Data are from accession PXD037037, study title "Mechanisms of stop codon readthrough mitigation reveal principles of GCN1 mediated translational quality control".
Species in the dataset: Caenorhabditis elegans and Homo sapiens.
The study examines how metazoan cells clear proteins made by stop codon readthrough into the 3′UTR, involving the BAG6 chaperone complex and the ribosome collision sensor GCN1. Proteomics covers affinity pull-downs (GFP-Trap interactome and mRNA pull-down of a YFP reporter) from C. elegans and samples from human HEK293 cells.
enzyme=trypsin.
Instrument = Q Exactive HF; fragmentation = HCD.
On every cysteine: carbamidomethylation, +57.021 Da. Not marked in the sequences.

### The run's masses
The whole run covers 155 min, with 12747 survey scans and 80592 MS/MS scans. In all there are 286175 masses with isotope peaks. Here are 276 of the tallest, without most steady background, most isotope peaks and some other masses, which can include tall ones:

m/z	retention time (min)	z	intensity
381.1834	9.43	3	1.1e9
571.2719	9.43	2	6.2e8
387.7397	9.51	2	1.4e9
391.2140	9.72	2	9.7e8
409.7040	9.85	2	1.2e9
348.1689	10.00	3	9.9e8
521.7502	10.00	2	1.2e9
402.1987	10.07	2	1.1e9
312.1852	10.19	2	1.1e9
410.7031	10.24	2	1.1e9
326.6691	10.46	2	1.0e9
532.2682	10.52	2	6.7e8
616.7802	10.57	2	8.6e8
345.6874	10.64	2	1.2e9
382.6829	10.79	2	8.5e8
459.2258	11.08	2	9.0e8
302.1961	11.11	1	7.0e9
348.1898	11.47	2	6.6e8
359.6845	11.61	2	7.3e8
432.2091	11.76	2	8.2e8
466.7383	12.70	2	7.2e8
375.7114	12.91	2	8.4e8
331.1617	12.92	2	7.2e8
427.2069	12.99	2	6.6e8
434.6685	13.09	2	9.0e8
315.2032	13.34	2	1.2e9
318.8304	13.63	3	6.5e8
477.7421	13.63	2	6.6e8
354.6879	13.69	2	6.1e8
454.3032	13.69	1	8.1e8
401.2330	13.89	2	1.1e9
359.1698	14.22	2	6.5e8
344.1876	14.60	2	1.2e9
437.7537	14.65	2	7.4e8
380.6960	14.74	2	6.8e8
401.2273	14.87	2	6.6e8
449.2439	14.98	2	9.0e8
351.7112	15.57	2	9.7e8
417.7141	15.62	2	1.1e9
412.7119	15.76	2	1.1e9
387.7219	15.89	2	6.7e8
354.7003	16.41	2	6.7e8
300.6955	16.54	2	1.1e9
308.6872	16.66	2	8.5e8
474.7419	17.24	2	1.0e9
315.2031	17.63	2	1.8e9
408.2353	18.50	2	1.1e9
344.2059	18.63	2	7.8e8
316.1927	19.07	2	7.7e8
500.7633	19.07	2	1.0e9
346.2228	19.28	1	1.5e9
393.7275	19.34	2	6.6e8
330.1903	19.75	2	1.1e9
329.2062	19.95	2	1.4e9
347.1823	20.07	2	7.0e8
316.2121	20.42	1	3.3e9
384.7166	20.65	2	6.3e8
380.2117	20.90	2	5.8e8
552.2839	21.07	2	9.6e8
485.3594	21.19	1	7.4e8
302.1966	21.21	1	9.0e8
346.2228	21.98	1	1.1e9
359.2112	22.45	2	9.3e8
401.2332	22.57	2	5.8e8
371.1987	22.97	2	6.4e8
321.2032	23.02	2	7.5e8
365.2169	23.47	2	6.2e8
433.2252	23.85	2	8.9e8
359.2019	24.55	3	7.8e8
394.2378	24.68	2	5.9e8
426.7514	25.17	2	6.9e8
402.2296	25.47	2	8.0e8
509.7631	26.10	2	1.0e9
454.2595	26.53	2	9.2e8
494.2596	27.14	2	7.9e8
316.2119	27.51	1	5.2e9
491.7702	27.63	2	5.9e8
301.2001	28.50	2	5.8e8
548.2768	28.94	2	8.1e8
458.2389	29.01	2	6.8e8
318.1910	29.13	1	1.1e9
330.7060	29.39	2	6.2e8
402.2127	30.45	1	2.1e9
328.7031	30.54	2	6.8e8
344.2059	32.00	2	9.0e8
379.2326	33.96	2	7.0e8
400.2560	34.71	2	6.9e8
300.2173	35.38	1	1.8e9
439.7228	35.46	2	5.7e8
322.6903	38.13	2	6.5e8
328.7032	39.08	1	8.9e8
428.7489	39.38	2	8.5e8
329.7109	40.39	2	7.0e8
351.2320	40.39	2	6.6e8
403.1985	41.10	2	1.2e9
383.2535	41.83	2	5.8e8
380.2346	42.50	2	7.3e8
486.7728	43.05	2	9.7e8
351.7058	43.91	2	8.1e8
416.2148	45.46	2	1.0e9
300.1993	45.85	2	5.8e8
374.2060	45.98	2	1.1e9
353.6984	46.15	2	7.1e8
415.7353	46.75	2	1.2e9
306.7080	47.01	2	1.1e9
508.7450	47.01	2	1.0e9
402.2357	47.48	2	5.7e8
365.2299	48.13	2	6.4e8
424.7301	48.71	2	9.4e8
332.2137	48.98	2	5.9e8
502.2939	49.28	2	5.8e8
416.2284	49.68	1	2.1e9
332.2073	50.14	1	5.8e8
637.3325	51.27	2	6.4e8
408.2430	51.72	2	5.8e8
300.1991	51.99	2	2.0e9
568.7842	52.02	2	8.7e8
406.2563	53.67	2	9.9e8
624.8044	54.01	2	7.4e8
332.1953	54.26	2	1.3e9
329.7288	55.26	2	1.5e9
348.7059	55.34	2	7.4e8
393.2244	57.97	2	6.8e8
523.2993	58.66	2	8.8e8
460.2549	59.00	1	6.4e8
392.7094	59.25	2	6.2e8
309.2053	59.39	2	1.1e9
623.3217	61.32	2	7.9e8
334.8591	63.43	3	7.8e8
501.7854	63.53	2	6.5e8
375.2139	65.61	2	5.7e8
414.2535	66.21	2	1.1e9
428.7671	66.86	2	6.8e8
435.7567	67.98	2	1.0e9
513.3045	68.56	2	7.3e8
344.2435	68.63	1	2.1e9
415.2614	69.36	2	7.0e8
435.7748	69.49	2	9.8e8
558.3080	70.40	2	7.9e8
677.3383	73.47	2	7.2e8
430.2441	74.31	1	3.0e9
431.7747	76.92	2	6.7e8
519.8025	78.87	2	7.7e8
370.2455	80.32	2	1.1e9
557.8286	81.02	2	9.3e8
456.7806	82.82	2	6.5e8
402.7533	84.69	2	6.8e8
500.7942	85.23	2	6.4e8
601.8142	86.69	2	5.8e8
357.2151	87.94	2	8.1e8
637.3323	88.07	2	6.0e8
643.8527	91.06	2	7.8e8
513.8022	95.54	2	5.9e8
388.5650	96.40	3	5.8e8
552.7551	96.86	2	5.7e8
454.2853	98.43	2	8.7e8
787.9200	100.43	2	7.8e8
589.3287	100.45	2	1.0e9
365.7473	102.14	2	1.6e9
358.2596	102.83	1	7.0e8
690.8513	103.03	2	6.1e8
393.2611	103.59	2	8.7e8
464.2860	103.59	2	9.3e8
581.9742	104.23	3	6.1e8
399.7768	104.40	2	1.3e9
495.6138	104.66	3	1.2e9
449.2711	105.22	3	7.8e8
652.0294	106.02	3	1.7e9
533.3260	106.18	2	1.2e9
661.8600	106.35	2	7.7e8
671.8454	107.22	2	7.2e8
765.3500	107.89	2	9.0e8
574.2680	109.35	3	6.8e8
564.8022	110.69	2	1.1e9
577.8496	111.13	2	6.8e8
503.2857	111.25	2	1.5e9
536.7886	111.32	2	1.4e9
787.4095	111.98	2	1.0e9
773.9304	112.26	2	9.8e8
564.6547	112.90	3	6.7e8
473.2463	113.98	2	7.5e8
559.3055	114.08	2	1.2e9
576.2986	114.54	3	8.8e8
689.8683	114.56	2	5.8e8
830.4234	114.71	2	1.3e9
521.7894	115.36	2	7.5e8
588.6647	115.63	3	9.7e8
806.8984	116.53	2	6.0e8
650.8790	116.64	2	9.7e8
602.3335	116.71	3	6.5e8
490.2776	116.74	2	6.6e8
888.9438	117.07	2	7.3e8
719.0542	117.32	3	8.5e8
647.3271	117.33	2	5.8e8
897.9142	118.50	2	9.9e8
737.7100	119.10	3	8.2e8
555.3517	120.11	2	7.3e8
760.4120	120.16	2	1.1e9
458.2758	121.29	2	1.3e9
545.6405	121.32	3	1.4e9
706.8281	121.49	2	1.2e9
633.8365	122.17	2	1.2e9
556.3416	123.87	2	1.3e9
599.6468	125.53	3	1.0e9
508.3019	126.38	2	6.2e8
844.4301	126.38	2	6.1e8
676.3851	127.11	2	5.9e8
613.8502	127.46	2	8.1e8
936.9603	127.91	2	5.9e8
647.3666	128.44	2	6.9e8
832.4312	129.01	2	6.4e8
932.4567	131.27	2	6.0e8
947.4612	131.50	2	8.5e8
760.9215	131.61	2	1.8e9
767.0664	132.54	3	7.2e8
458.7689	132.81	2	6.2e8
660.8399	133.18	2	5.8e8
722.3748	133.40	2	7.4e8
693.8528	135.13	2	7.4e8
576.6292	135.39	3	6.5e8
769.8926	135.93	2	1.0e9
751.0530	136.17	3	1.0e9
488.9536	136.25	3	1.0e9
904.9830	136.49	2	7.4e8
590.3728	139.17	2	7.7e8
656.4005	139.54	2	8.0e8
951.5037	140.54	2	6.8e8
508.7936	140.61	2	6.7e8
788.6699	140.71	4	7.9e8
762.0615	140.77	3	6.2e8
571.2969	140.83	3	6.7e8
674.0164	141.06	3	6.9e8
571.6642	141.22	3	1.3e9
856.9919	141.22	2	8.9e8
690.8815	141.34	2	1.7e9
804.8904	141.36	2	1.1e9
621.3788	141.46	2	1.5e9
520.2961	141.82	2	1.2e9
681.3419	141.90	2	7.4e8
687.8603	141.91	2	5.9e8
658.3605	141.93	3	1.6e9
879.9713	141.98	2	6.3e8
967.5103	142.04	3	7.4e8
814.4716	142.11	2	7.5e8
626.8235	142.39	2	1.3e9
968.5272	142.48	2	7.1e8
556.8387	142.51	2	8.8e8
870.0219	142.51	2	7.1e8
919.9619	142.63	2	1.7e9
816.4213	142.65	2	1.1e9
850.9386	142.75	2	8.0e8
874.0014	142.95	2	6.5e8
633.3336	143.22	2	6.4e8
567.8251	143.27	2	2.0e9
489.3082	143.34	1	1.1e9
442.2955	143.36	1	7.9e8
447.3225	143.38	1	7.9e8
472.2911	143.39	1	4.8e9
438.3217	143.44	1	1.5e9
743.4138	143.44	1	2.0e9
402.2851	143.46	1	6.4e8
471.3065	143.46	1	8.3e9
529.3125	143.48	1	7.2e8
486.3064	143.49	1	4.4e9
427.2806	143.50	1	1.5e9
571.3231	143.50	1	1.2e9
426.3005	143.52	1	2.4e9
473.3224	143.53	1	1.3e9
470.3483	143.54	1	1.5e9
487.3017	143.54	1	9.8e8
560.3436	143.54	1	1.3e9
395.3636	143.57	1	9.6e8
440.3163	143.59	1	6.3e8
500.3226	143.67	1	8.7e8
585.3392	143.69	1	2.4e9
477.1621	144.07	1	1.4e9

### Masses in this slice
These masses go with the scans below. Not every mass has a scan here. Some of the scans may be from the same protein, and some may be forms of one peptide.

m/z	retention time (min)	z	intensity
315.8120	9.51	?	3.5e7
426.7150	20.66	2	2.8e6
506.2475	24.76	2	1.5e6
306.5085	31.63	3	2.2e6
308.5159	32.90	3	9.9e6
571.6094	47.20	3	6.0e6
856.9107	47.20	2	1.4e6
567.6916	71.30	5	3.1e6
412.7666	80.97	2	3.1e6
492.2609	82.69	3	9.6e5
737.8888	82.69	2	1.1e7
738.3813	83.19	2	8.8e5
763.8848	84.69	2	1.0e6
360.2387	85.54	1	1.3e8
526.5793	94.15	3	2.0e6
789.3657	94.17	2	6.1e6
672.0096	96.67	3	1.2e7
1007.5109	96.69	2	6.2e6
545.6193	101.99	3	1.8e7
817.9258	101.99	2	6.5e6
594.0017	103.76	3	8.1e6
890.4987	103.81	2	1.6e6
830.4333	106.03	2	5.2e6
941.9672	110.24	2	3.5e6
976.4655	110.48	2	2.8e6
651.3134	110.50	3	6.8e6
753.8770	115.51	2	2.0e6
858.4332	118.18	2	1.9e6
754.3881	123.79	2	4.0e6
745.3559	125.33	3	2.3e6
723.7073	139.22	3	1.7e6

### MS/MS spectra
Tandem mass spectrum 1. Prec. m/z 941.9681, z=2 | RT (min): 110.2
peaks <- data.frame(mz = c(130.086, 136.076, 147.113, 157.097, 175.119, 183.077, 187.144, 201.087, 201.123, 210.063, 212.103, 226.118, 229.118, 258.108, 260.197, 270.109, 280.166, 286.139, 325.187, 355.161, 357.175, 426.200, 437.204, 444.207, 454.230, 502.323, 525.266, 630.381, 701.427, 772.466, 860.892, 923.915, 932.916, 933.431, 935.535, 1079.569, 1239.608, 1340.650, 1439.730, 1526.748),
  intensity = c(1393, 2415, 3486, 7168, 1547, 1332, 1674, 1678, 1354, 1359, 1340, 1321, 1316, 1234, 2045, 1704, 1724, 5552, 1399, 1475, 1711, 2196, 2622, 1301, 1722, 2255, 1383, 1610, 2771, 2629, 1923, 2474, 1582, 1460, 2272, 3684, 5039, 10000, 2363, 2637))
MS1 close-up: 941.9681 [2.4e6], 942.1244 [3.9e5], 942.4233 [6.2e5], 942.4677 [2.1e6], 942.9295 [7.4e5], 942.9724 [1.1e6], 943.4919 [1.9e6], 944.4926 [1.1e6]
Candidate sequences:
- GVEASVTCGSYAAQEIIK 0.99
Explained peaks:
y(1) +K: 147.113
y(2) +I: 260.197
y(4) +EI: 502.323
y(5) +Q: 630.381
y(6) +A: 701.427
y(7) +A: 772.466
y(8) +Y: 935.535
y(10) +GS: 1079.569
y(11) +C: 1239.608
y(12) +T: 1340.650
y(13) +V: 1439.730
y(14) +S: 1526.748
b(2) +GV: 157.097
b(3) +E: 286.139
b(4) +A: 357.175
b(5) +S: 444.207
y(1)-NH3: 130.086
b(5)-H2O: 426.200
b(6)-H2O: 525.266
internal-EA-H2O: 183.077
internal-EA: 201.087
internal-VT: 201.123
internal-VE: 229.118
internal-QE: 258.108
Y immonium: 136.076

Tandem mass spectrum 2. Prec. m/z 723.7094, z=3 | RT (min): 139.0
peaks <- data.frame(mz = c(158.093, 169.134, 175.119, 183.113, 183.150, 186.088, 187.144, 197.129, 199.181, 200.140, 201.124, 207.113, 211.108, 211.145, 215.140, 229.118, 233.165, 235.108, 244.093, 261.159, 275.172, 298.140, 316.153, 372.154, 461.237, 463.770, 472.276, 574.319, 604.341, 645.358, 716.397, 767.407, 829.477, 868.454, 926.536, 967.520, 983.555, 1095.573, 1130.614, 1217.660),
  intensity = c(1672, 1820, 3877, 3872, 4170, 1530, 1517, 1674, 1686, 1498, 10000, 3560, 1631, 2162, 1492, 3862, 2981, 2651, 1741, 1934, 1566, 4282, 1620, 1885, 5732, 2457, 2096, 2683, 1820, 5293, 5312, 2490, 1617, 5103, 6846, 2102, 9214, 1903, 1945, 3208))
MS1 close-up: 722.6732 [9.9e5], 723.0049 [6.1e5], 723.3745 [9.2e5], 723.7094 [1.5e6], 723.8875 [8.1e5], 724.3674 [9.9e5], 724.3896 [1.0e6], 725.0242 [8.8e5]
Candidate sequences:
- IFEAGNEQLAQVTYQSLTR isolated at M+1 0.90
Explained peaks:
y(1) +R: 175.119
y(5): 604.341
y(6) +Y: 767.407
y(7) +T: 868.454
y(8) +V: 967.520
y(9) +Q: 1095.573
b(2) +IF: 261.159
b(4) +EA: 461.237
y(1)-NH3: 158.093
a(2): 233.165
internal-NEQ: 372.154

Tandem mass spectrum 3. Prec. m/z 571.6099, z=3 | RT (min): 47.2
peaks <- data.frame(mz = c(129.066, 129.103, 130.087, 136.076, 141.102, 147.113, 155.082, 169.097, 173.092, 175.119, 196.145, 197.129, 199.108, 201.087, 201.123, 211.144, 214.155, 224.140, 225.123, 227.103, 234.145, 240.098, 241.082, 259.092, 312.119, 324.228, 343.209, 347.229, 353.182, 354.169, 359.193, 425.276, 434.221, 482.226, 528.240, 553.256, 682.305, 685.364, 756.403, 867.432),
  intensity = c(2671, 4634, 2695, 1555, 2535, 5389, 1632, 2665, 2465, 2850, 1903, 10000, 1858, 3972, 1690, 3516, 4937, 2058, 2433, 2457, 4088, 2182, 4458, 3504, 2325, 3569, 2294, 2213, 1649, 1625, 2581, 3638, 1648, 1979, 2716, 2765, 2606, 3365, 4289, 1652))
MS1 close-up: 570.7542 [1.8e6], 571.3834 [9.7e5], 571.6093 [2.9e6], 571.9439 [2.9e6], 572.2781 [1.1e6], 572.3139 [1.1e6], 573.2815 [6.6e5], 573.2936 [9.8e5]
Candidate sequences:
- QLEEAEEQANSHLSK 0.90
Explained peaks:
y(1) +K: 147.113
y(2) +S: 234.145
y(3) +L: 347.229
y(6) +NSH: 685.364
y(7) +A: 756.403
y(1)-H2O: 129.103
y(1)-NH3: 130.087
y(8)-NH3: 867.432
y(8)-NH3++: 434.221
b(2)-H2O: 224.140
b(2)-NH3: 225.123
b(3)-H2O: 353.182
b(3)-NH3: 354.169
b(4)-H2O: 482.226
b(5)-H2O: 553.256
b(6)-H2O: 682.305
a(2): 214.155

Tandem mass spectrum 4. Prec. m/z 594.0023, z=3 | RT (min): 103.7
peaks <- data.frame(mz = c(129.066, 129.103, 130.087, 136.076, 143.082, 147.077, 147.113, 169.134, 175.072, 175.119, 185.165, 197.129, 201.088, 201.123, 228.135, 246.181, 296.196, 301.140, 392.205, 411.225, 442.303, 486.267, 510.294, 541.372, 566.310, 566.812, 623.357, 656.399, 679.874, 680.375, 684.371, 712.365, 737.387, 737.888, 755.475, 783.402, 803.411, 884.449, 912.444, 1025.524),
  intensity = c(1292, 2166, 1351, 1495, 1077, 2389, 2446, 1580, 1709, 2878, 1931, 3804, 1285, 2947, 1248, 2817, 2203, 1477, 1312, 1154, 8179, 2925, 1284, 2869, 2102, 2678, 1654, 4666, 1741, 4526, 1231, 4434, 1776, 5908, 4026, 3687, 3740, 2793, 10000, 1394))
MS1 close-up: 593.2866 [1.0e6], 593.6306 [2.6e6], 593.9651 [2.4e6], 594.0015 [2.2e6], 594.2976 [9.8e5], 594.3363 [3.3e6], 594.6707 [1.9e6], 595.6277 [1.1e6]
Candidate sequences:
- VRTEPEAEIVDVPVVK 0.99
Explained peaks:
y(1) +K: 147.113
y(2) +V: 246.181
y(4) +PV: 442.303
y(5) +V: 541.372
y(6) +D: 656.399
y(7) +V: 755.475
b(4): 486.267
b(6) +PE: 712.365
b(7) +A: 783.402
b(7)++: 392.205
b(8) +E: 912.444
b(9) +I: 1025.524
y(1)-H2O: 129.103
y(1)-NH3: 130.087
a(6): 684.371
a(8): 884.449
internal-VP-CO: 169.134
internal-VP: 197.129
internal-EA: 201.088
internal-VPV: 296.196
internal-VDVP: 411.225

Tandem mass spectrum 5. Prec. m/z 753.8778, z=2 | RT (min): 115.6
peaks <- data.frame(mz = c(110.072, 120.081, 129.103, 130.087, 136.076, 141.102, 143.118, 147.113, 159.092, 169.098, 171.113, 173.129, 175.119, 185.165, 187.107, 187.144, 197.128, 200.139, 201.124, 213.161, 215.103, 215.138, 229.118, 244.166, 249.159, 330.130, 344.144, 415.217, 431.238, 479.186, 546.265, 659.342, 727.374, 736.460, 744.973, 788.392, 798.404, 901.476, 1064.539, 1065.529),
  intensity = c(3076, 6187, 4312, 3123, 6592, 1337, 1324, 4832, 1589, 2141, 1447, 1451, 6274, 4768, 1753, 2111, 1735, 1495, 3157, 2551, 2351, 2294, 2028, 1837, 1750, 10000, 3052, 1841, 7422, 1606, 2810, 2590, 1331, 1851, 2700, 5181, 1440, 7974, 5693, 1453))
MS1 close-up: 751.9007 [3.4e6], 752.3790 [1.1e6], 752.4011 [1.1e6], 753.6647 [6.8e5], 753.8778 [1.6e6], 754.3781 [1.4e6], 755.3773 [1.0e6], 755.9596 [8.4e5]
Candidate sequences:
- VDDLYLELDGAQR 0.99
Explained peaks:
y(1) +R: 175.119
y(4) +GAQ: 431.238
y(5) +D: 546.265
y(7) +EL: 788.392
y(8) +L: 901.476
y(9) +Y: 1064.539
b(2) +VD: 215.103
b(3) +D: 330.130
a(2): 187.107
internal-DL-CO: 201.124
internal-DL: 229.118
internal-DDL: 344.144
Y immonium: 136.076

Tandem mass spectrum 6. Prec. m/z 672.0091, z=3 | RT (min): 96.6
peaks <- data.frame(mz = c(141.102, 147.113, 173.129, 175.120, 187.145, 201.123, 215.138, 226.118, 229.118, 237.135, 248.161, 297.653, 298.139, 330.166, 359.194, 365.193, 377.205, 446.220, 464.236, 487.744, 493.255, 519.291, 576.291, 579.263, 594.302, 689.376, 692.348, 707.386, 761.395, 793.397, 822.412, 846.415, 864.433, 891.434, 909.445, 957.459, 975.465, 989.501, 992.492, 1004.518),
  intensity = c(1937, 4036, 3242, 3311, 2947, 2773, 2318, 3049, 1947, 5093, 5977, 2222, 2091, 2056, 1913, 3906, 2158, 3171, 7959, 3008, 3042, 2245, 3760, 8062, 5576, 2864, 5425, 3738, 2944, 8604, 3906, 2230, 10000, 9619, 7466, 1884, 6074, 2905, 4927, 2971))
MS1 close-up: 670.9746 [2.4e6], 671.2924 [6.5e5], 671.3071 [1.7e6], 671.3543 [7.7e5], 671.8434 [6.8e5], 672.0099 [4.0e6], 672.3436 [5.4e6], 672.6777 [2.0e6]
Candidate sequences:
- VHQQTIDSIQATLDSETK 0.98
Explained peaks:
y(1) +K: 147.113
y(2) +T: 248.161
y(3) +E: 377.205
y(4) +S: 464.236
y(5) +D: 579.263
y(6) +L: 692.348
y(7) +T: 793.397
y(8) +A: 864.433
y(9) +Q: 992.492
y(14)++: 761.395
b(2) +VH: 237.135
b(3) +Q: 365.193
b(4) +Q: 493.255
b(5) +T: 594.302
b(5)++: 297.653
b(6) +I: 707.386
b(7) +D: 822.412
b(8) +S: 909.445
y(3)-H2O: 359.194
y(8)-H2O: 846.415
y(9)-NH3: 975.465
y(9)-H2O++: 487.744
b(5)-H2O: 576.291
b(6)-H2O: 689.376
b(8)-H2O: 891.434
b(9)-H2O: 1004.518
internal-SI-CO: 173.129
internal-TI-CO: 187.145
internal-SI: 201.123
internal-TI: 215.138
internal-ID: 229.118
internal-TID: 330.166

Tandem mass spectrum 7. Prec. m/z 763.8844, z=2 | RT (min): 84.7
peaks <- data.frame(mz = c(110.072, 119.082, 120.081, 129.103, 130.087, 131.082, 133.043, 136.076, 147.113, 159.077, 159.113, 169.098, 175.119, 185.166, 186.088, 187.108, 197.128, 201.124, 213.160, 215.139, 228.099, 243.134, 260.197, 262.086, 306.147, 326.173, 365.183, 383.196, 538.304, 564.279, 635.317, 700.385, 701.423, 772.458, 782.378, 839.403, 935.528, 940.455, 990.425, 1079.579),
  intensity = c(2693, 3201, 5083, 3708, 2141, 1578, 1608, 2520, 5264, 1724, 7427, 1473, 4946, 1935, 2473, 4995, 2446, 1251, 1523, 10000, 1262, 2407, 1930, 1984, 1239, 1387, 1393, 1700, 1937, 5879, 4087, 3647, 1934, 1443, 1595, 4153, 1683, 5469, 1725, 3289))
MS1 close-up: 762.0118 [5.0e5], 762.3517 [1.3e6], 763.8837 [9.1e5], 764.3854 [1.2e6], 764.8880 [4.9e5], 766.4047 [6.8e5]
Compared with scan 1, this peptide measures about 356.17 Da lighter. The peaks in common include that scan's y(1), y(2), y(6), y(7), y(8) and y(10).
Candidate sequences:
- SVTCGSYAAQEIIK 0.99
Explained peaks:
y(1) +K: 147.113
y(2) +I: 260.197
y(6): 701.423
y(7) +A: 772.458
y(8) +Y: 935.528
y(10) +GS: 1079.579
b(2) +SV: 187.108
y(1)-H2O: 129.103
y(1)-NH3: 130.087
b(2)-H2O: 169.098
a(2): 159.113
internal-YAA: 306.147
C(cam) immonium: 133.043
Y immonium: 136.076

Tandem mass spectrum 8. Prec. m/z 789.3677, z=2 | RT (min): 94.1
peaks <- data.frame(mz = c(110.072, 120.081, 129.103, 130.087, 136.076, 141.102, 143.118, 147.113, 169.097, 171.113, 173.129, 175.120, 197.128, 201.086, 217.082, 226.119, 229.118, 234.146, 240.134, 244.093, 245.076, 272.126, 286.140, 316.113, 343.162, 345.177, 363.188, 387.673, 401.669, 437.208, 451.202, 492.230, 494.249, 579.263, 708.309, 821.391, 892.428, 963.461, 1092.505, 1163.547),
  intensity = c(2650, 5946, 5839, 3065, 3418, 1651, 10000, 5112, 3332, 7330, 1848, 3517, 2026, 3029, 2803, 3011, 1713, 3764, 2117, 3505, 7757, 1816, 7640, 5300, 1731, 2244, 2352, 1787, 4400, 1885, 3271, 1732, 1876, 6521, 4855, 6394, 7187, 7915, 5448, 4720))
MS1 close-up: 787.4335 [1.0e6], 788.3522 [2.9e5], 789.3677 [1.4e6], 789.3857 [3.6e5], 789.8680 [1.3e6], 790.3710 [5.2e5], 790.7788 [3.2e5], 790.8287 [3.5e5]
Candidate sequences:
- GLDEAEAALESEESK 0.99
Explained peaks:
y(1) +K: 147.113
y(2) +S: 234.146
y(3) +E: 363.188
y(4) +E: 492.230
y(5) +S: 579.263
y(6) +E: 708.309
y(7) +L: 821.391
y(8) +A: 892.428
y(9) +A: 963.461
y(10) +E: 1092.505
y(11) +A: 1163.547
b(2) +GL: 171.113
b(3) +D: 286.140
y(1)-H2O: 129.103
y(1)-NH3: 130.087
y(3)-H2O: 345.177
a(2): 143.118
internal-EA: 201.086
internal-ES: 217.082
internal-LD: 229.118
internal-DE: 245.076
internal-AEA: 272.126
internal-DEA: 316.113
internal-AEAA: 343.162

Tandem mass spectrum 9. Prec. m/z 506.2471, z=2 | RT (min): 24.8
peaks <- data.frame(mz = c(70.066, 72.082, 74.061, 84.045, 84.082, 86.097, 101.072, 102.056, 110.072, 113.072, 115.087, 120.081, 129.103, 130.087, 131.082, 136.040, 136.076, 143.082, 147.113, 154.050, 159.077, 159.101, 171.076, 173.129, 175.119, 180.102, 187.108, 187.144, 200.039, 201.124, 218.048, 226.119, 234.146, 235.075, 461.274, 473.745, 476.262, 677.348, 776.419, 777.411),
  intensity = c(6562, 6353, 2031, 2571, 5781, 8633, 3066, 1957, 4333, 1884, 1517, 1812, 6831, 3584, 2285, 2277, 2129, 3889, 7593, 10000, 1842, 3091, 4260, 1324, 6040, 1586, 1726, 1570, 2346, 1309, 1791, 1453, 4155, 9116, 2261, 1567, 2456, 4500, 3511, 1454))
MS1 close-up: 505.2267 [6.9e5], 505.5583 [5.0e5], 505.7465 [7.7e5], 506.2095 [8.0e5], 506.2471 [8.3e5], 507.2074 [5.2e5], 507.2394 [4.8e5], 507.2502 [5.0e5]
Candidate sequences:
- SM[+15.9949]VSEGGLSK isolated at M+1 0.99
Explained peaks:
y(1) +K: 147.113
y(2) +S: 234.146
y(5) +GGL: 461.274
y(7) +SE: 677.348
y(8) +V: 776.419
b(2) +SM[+15.9949]: 235.075
y(1)-H2O: 129.103
y(1)-NH3: 130.087
b(2)-CH4SO: 171.076
precursor-CH4SO++: 473.745
V immonium: 72.082
E-H2O immonium: 84.045
K-NH3 immonium: 84.082
L/I immonium: 86.097
E immonium: 102.056

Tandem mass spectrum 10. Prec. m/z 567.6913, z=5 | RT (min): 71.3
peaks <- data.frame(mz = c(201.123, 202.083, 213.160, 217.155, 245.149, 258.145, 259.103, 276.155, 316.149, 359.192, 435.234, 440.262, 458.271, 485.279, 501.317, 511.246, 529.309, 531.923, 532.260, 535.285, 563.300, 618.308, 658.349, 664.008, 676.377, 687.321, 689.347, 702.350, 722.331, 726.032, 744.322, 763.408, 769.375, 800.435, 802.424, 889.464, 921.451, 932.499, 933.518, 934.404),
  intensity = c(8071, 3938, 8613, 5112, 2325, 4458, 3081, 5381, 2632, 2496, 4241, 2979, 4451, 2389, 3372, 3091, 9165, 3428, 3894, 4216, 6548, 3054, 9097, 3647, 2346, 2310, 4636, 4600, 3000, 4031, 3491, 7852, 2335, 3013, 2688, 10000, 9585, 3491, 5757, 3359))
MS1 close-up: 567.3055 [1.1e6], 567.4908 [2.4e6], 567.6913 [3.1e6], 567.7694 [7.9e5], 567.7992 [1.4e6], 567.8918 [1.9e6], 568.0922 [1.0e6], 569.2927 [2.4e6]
Candidate sequences:
- SRLTAEADANRLEAEHHAQAVSSLEK isolated at M+1 0.90
Explained peaks:
y(2) +EK: 276.155
y(5) +SSL: 563.300
y(9): 932.499
y(10)++ +H: 535.285
y(18)+++: 664.008
y(19)+++ +D: 702.350
y(20)+++ +A: 726.032
b(4): 458.271
b(5) +A: 529.309
b(6) +E: 658.349
y(2)-H2O: 258.145
b(4)-H2O: 440.262
a(5): 501.317

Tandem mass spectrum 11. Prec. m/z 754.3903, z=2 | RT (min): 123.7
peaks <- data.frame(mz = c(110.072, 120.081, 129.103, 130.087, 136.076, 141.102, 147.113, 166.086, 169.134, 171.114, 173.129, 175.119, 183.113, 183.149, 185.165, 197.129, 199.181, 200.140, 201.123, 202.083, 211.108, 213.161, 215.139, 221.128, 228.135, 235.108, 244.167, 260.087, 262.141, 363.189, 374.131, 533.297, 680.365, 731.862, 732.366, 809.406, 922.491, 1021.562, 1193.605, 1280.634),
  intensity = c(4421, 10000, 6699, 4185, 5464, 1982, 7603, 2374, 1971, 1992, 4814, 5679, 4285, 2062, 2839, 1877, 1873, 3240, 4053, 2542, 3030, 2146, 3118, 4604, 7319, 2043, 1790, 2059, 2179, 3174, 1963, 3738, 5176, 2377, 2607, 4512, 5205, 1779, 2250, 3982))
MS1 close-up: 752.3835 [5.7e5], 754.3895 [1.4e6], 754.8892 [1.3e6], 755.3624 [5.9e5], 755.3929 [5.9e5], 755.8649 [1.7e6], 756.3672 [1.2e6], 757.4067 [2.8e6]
Candidate sequences:
- INSGDVIEFGLTDK 0.99
Explained peaks:
y(1) +K: 147.113
y(2) +D: 262.141
y(3) +T: 363.189
y(5) +GL: 533.297
y(6) +F: 680.365
y(7) +E: 809.406
y(8) +I: 922.491
y(9) +V: 1021.562
y(11) +GD: 1193.605
y(12) +S: 1280.634
b(2) +IN: 228.135
y(1)-H2O: 129.103
y(1)-NH3: 130.087
b(2)-NH3: 211.108
a(2): 200.140
internal-GL: 171.114
internal-VI-CO: 185.165
internal-LT-H2O: 197.129
internal-NS: 202.083
internal-VI: 213.161
internal-LT: 215.139
internal-SGD: 260.087
internal-NSGD: 374.131
F immonium: 120.081

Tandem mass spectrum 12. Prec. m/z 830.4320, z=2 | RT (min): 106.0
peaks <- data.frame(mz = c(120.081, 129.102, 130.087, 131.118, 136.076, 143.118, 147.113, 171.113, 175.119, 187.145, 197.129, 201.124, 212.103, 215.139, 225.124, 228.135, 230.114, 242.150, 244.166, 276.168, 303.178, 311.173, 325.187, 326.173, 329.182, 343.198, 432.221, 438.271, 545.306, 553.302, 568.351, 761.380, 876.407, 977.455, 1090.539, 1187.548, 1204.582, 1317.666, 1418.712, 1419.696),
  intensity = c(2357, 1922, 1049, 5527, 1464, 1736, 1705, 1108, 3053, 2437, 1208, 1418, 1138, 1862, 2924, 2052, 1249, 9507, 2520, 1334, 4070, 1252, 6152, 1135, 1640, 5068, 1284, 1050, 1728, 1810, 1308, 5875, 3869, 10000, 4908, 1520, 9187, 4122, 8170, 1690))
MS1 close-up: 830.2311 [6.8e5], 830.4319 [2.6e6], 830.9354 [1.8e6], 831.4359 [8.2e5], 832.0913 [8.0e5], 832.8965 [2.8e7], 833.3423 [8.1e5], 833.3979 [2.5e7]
Candidate sequences:
- LQTLNLTDSELEQR 0.99
Explained peaks:
y(1) +R: 175.119
y(2) +Q: 303.178
y(3) +E: 432.221
y(4) +L: 545.306
y(6) +SE: 761.380
y(7) +D: 876.407
y(8) +T: 977.455
y(9) +L: 1090.539
y(10) +N: 1204.582
y(11) +L: 1317.666
y(12) +T: 1418.712
b(2) +LQ: 242.150
b(3) +T: 343.198
y(10)-NH3: 1187.548
b(2)-NH3: 225.124
b(3)-H2O: 325.187
b(3)-NH3: 326.173
b(4)-H2O: 438.271
b(5)-NH3: 553.302
internal-TL-CO: 187.145
internal-TL-H2O: 197.129
internal-QT-H2O: 212.103
internal-TL: 215.139
internal-LN: 228.135
internal-QT: 230.114
internal-TLN-H2O: 311.173
internal-TLN: 329.182

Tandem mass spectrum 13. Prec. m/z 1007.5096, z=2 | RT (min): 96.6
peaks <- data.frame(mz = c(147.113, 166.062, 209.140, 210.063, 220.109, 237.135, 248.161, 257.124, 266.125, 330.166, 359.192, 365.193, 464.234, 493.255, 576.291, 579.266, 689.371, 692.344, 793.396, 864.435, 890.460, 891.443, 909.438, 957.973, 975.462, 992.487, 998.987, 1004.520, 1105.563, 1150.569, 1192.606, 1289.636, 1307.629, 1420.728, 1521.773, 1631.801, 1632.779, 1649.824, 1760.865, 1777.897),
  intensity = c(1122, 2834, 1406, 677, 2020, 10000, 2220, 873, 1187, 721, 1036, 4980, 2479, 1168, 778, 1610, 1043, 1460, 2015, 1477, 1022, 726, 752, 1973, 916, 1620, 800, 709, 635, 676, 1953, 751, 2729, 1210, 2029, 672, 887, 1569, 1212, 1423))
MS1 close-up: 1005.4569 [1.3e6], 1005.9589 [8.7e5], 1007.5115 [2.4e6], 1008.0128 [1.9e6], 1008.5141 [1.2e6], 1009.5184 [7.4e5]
Same neutral mass as scan 6, in a different charge state and at about the same time. Recurring here: that scan's y(1), y(2), y(4), y(5), y(6), y(7), y(8) and y(9).
Candidate sequences:
- VHQQTIDSIQATLDSETK 0.99
Explained peaks:
y(1) +K: 147.113
y(2) +T: 248.161
y(4) +SE: 464.234
y(5) +D: 579.266
y(6) +L: 692.344
y(7) +T: 793.396
y(8) +A: 864.435
y(9) +Q: 992.487
y(10) +I: 1105.563
y(11) +S: 1192.606
y(12) +D: 1307.629
y(13) +I: 1420.728
y(14) +T: 1521.773
y(15) +Q: 1649.824
y(16) +Q: 1777.897
y(17)++ +H: 957.973
b(2) +VH: 237.135
b(3) +Q: 365.193
b(4) +Q: 493.255
b(8): 909.438
b(10) +IQ: 1150.569
y(3)-H2O: 359.192
y(9)-NH3: 975.462
y(12)-H2O: 1289.636
y(15)-H2O: 1631.801
y(15)-NH3: 1632.779
y(16)-NH3: 1760.865
b(5)-H2O: 576.291
b(6)-H2O: 689.371
b(8)-H2O: 891.443
b(9)-H2O: 1004.520
a(2): 209.140
precursor-NH3++: 998.987
internal-QQ: 257.124
internal-HQ: 266.125
internal-TID: 330.166

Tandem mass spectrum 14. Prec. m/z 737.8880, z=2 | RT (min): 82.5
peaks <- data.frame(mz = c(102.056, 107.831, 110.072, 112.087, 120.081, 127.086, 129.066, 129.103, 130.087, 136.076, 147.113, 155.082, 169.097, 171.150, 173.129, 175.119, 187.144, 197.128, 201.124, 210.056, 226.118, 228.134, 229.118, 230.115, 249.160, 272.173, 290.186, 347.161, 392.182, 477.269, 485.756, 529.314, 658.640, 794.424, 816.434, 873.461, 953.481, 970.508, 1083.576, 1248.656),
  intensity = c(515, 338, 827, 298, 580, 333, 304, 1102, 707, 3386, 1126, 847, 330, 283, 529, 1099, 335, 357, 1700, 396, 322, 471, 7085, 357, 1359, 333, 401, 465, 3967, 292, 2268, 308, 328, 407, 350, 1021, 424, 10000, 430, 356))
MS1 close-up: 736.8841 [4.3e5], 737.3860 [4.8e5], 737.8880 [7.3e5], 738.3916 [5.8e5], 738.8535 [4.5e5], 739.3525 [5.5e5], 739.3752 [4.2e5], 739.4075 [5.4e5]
Candidate sequences:
- VEYIPGGAAQNSLR 0.90
Explained peaks:
y(1) +R: 175.119
y(8): 816.434
y(9) +G: 873.461
y(10) +P: 970.508
y(10)++: 485.756
b(2) +VE: 229.118
b(3) +Y: 392.182
y(10)-NH3: 953.481
a(2): 201.124
internal-PG-CO: 127.086
internal-GA: 129.066
internal-PG: 155.082
E immonium: 102.056
R-NH3 immonium: 112.087
Y immonium: 136.076

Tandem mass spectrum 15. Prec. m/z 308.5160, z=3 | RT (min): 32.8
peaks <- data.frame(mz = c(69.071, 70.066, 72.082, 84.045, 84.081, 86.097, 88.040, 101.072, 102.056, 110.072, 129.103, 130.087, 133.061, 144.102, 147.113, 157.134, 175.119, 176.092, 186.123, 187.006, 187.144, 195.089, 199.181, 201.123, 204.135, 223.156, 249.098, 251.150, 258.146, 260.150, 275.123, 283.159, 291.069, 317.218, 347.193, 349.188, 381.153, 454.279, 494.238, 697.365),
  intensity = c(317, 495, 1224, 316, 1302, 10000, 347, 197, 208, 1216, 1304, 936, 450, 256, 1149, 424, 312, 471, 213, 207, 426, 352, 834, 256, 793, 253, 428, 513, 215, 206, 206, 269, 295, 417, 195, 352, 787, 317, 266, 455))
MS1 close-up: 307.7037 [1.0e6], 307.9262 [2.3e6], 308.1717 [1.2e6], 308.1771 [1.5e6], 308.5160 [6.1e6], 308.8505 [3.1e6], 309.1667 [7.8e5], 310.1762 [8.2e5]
Candidate sequences:
- LIDQHLGK 0.50
- LLDQHLGK 0.50
Explained peaks (first sequence):
y(1) +K: 147.113
y(2) +G: 204.135
y(3) +L: 317.218
y(4) +H: 454.279
y(6) +DQ: 697.365
y(6)++: 349.188
y(1)-H2O: 129.103
y(1)-NH3: 130.087
y(2)-H2O: 186.123
y(5)-NH3++: 283.159
a(2): 199.181
internal-HL-CO: 223.156
internal-HL: 251.150
internal-DQH: 381.153
internal-IDQH: 494.238
Q-NH3 immonium: 84.045
K-NH3 immonium: 84.081
L/I immonium: 86.097
D immonium: 88.040
Q immonium: 101.072
H immonium: 110.072

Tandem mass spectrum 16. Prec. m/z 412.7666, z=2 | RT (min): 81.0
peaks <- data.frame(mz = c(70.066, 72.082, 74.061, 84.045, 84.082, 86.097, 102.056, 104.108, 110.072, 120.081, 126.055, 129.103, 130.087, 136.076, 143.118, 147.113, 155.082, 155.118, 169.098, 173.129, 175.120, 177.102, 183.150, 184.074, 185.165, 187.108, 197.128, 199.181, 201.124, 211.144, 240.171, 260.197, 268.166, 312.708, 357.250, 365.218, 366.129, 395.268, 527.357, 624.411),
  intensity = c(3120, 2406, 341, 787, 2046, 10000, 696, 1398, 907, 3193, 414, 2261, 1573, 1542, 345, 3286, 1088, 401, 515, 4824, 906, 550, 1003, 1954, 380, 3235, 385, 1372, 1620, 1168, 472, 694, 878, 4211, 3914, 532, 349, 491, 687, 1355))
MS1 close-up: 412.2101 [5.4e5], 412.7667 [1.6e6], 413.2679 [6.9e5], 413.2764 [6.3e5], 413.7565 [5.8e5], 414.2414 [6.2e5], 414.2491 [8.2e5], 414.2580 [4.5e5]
Candidate sequences:
- LSPGIPLK 0.80
Explained peaks:
y(1) +K: 147.113
y(2) +L: 260.197
y(3) +P: 357.250
y(5) +GI: 527.357
y(6) +P: 624.411
y(6)++: 312.708
b(2) +LS: 201.124
y(1)-H2O: 129.103
y(1)-NH3: 130.087
a(2): 173.129
internal-PG: 155.082
internal-IP-CO: 183.150
internal-IP: 211.144
internal-PGI: 268.166
internal-PGIP: 365.218
P immonium: 70.066
K-NH3 immonium: 84.082
L/I immonium: 86.097

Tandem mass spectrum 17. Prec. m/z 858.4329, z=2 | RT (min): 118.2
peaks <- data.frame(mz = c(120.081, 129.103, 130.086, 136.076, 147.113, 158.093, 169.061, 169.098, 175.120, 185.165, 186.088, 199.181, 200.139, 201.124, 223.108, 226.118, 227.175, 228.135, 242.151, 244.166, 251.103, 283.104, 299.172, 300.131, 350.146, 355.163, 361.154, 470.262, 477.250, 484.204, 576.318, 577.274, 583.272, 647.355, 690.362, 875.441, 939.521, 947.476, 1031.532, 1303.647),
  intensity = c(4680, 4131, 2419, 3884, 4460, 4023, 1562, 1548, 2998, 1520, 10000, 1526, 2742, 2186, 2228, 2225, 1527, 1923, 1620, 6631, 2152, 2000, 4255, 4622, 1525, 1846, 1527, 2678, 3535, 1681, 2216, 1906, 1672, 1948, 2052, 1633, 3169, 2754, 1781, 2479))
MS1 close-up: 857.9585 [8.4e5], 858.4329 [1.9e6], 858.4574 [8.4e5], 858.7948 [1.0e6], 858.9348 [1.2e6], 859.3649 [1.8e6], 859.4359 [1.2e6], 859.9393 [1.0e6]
Candidate sequences:
- GQNIEQVNWAVGAMAK 0.99
Explained peaks:
y(1) +K: 147.113
y(5): 477.250
y(6) +V: 576.318
y(7) +A: 647.355
y(9) +NW: 947.476
y(12) +EQV: 1303.647
b(2) +GQ: 186.088
b(3) +N: 300.131
y(1)-H2O: 129.103
y(1)-NH3: 130.086
y(2)-H2O: 200.139
y(2)-NH3: 201.124
b(2)-NH3: 169.061
b(3)-NH3: 283.104
a(2): 158.093
internal-AVG: 228.135
internal-AVGA: 299.172
internal-IEQV: 470.262

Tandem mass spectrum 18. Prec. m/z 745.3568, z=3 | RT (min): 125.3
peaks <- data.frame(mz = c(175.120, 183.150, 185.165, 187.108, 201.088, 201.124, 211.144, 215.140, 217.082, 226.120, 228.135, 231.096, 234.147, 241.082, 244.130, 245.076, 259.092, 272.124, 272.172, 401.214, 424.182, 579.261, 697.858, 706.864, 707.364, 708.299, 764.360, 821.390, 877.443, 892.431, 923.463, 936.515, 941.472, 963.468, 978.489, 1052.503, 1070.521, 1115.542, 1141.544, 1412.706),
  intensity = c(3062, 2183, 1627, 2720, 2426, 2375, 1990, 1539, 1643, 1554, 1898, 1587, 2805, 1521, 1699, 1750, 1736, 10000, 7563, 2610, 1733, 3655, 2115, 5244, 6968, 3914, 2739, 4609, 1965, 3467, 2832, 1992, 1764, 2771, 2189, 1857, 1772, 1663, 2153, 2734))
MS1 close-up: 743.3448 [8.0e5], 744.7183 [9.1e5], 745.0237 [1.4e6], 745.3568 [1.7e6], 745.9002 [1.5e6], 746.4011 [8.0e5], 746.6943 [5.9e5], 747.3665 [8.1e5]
Candidate sequences:
- EELQRGLDEAEAALESEESK isolated at M+1 0.99
Explained peaks:
y(2) +SK: 234.147
y(5) +SEE: 579.261
y(6) +E: 708.299
y(7) +L: 821.390
y(8) +A: 892.431
y(9) +A: 963.468
y(19)++: 1052.503
b(2) +EE: 259.092
b(8): 941.472
b(9) +E: 1070.521
b(10) +A: 1141.544
b(2)-H2O: 241.082
b(8)-H2O: 923.463
a(2): 231.096
internal-AEA: 272.124

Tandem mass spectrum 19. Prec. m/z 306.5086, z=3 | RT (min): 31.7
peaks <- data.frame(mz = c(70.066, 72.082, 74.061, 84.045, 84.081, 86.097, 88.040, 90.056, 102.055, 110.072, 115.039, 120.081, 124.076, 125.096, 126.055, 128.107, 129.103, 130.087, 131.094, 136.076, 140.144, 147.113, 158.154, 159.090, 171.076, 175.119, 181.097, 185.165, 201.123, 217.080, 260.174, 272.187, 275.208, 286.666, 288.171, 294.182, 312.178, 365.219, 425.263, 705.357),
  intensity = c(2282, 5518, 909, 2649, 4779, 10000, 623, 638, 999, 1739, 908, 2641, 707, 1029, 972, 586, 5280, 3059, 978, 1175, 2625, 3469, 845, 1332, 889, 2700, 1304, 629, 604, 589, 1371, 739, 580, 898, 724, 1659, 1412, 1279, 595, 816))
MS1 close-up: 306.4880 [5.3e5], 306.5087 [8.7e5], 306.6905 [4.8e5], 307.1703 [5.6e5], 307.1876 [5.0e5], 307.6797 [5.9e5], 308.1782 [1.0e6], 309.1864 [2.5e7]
Candidate sequences:
- VIDEWKK 0.85
Explained peaks:
y(1) +K: 147.113
y(1)++: 74.061
y(2) +K: 275.208
y(5) +DEW: 705.357
y(1)-H2O: 129.103
y(1)-NH3: 130.087
y(4)-H2O++: 286.666
a(2): 185.165
V immonium: 72.082
E-H2O immonium: 84.045
K-NH3 immonium: 84.081
L/I immonium: 86.097
D immonium: 88.040
E immonium: 102.055
W immonium: 159.090

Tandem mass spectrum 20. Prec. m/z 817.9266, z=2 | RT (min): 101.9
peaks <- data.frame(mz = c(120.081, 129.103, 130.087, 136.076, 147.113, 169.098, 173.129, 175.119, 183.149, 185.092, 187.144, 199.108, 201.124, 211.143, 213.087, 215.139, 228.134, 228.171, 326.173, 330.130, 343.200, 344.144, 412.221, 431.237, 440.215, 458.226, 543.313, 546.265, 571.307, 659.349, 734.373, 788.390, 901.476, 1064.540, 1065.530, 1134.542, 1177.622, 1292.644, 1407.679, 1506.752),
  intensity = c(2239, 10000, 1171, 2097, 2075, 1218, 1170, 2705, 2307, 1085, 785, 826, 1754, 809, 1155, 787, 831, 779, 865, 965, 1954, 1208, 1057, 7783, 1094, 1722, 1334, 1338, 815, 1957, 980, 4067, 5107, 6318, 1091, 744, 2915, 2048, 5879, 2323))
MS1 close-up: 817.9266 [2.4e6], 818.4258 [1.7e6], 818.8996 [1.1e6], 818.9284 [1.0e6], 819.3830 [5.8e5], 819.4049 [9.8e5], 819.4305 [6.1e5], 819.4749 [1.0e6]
Relative to scan 5, this peptide measures about 128.10 Da heavier. Shared peaks include that scan's y(1), y(4), y(5), y(7), y(8) and y(9). Shifted by that mass: scan 5's b(2) to 343.200 (b(3) here), b(3) to 458.226 (b(4) here).
Candidate sequences:
- KVDDLYLELDGAQR 0.99
Explained peaks:
y(1) +R: 175.119
y(4) +GAQ: 431.237
y(5) +D: 546.265
y(6) +L: 659.349
y(7) +E: 788.390
y(8) +L: 901.476
y(9) +Y: 1064.540
y(10) +L: 1177.622
y(11) +D: 1292.644
y(12) +D: 1407.679
y(13) +V: 1506.752
b(2) +KV: 228.171
b(3) +D: 343.200
b(4) +D: 458.226
b(5) +L: 571.307
b(6) +Y: 734.373
b(2)-NH3: 211.143
b(3)-NH3: 326.173
b(4)-H2O: 440.215
a(5): 543.313
internal-VDD: 330.130
internal-DDL: 344.144
Y immonium: 136.076

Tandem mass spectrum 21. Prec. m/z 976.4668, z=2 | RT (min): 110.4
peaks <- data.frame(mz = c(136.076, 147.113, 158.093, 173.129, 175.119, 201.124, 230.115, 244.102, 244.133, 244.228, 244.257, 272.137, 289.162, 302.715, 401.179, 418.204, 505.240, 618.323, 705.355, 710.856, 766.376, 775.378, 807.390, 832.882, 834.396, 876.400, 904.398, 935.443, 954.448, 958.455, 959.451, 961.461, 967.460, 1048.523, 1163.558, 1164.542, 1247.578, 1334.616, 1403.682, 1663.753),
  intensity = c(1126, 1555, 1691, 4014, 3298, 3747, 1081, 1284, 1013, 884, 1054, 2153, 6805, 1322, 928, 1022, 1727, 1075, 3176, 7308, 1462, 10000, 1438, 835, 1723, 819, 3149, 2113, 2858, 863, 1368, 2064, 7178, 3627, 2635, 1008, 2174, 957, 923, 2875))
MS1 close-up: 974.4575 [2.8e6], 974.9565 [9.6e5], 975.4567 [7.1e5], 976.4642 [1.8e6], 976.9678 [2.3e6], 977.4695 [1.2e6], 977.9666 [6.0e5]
Candidate sequences:
- SLSDETRDLTESLSEGGR 0.99
Explained peaks:
y(1) +R: 175.119
y(3) +GG: 289.162
y(4) +E: 418.204
y(5) +S: 505.240
y(6) +L: 618.323
y(7) +S: 705.355
y(8) +E: 834.396
y(9) +T: 935.443
y(10) +L: 1048.523
y(11) +D: 1163.558
y(13)++ +TR: 710.856
y(14)++ +E: 775.378
y(15)++ +D: 832.882
y(16)++ +S: 876.400
b(2) +SL: 201.124
b(8): 904.398
b(11) +LTE: 1247.578
b(12) +S: 1334.616
b(15) +LSE: 1663.753
y(1)-NH3: 158.093
y(3)-NH3: 272.137
y(4)-NH3: 401.179
y(13)-NH3: 1403.682
y(14)-H2O++: 766.376
a(2): 173.129
precursor-H2O++: 967.460

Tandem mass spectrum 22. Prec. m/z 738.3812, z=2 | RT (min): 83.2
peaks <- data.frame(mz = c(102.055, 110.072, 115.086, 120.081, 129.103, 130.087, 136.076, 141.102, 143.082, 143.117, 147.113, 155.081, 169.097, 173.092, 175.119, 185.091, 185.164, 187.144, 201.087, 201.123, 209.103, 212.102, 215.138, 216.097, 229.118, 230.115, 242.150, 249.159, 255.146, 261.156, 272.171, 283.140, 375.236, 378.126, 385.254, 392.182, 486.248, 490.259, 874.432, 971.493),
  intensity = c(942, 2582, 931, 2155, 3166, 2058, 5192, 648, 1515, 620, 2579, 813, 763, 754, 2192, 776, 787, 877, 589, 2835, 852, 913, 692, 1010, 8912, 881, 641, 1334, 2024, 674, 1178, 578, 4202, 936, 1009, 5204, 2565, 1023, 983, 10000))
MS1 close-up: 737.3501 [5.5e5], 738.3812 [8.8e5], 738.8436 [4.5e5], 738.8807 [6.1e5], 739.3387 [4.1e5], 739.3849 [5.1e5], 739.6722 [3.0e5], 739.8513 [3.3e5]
Relative to scan 14, this peptide measures about 0.99 Da heavier. The peaks in common include scan 14's b(2), b(3) and y(1). Shifted by that mass, divided by the ion's charge: scan 14's y(9) to 874.432, y(10) to 971.493, y(10)++ to 486.248.
Candidate sequences:
- VEYIPGGAAQN[+0.9840]SLR 0.98
Explained peaks:
y(1) +R: 175.119
y(3) +SL: 375.236
y(4) +N[+0.9840]: 490.259
y(9): 874.432
y(10) +P: 971.493
y(10)++: 486.248
b(2) +VE: 229.118
b(3) +Y: 392.182
a(2): 201.123
internal-AA-CO: 115.086
internal-AA: 143.082
internal-PG: 155.081
internal-PGG: 212.102
internal-PGGA: 283.140
E immonium: 102.055
Y immonium: 136.076

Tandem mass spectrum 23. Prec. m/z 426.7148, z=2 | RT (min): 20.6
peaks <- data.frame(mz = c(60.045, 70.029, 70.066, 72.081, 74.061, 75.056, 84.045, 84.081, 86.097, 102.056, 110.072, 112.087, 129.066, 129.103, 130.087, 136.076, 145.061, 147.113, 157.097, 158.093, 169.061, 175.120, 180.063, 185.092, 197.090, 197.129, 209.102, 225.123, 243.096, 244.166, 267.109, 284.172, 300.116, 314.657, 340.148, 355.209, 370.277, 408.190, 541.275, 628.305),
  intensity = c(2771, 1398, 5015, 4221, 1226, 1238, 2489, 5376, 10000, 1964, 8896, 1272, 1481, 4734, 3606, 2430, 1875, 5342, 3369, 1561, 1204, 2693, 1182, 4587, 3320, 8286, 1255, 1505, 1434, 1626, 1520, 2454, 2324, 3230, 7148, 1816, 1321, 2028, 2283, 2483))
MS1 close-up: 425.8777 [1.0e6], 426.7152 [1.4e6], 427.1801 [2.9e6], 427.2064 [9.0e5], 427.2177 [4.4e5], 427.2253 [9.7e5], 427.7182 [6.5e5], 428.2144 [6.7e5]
Candidate sequences:
- [-17.0265]-QLSGEAHK 0.99
Explained peaks:
y(1) +K: 147.113
y(2) +H: 284.172
y(3) +A: 355.209
y(5) +GE: 541.275
y(6) +S: 628.305
y(6)++: 314.657
b(2) +[-17.0265]-QL: 225.123
y(1)-H2O: 129.103
y(1)-NH3: 130.087
a(1): 84.045
a(2): 197.129
internal-SG: 145.061
internal-AH: 209.102
S immonium: 60.045
K-NH3 immonium: 84.081
L/I immonium: 86.097
E immonium: 102.056
H immonium: 110.072

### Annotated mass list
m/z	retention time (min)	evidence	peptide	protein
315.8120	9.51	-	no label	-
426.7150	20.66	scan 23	[-17.0265]-QLSGEAHK	myo-2
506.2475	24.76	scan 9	SM[+15.9949]VSEGGLSK isolated at M+1	Ribosomal RNA-processing protein 12-like conserved domain-containing protein (Q965N8)
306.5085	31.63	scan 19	VIDEWKK	myo-2
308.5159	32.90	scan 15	LIDQHLGK (I or L uncertain)	myo-2 (or a close relative)
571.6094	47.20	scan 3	QLEEAEEQANSHLSK	myo-2
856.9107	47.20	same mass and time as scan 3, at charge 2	QLEEAEEQANSHLSK	myo-2
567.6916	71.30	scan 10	SRLTAEADANRLEAEHHAQAVSSLEK isolated at M+1	myo-2
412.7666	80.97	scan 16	LSPGIPLK (uncertain)	-
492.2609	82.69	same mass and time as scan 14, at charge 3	VEYIPGGAAQNSLR	adk-1
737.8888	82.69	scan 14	VEYIPGGAAQNSLR	adk-1
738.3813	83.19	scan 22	VEYIPGGAAQN[+0.9840]SLR	adk-1
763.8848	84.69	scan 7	SVTCGSYAAQEIIK	adk-1
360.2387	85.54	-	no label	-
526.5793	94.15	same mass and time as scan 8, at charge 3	GLDEAEAALESEESK	myo-2
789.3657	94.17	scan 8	GLDEAEAALESEESK	myo-2
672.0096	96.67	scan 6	VHQQTIDSIQATLDSETK	myo-2
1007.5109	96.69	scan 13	VHQQTIDSIQATLDSETK	myo-2
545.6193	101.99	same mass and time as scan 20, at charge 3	KVDDLYLELDGAQR	myo-2
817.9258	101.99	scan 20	KVDDLYLELDGAQR	myo-2
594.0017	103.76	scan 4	VRTEPEAEIVDVPVVK	frm-1
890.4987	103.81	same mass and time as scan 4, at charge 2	VRTEPEAEIVDVPVVK	frm-1
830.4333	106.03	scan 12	LQTLNLTDSELEQR	frm-1
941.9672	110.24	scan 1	GVEASVTCGSYAAQEIIK	adk-1
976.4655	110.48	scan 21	SLSDETRDLTESLSEGGR	myo-2
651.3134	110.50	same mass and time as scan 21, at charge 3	SLSDETRDLTESLSEGGR	myo-2
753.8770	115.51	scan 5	VDDLYLELDGAQR	myo-2
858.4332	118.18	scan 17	GQNIEQVNWAVGAMAK	myo-2
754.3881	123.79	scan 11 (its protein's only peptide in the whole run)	INSGDVIEFGLTDK	fahd-1 (rests on one peptide)
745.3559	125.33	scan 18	EELQRGLDEAEAALESEESK isolated at M+1	myo-2
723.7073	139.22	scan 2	IFEAGNEQLAQVTYQSLTR isolated at M+1	Ribosomal RNA-processing protein 12-like conserved domain-containing protein (Q965N8)

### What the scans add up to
- Scans 1, 7, 14 and 22: 3 peptides of Adenosine kinase (adk-1, Q93934). These scans cover residues 58-71 and 312-329 of its 342 residues.
- Scans 2 and 9: 2 peptides of Ribosomal RNA-processing protein 12-like conserved domain-containing protein (CELE_Y46E12BL.2, Q965N8). These scans cover residues 84-93 and 423-441 of its 1334 residues.
- Scans 3, 5, 6, 8, 10, 13, 15, 17, 18, 19, 20, 21 and 23: 12 peptides of Myosin-2 (myo-2, P12845). These scans cover residues 418-433, 557-564, 1435-1460, 1468-1488, 1492-1499, 1520-1537, 1554-1573, 1605-1622 and 1897-1911 of its 1947 residues. 1 of the peptides could also come from a close relative.
- Scans 4 and 12: 2 peptides of Moesin/ezrin/radixin homolog 1 (frm-1, G5EEG8). These scans cover residues 371-384 and 1181-1196 of its 4648 residues.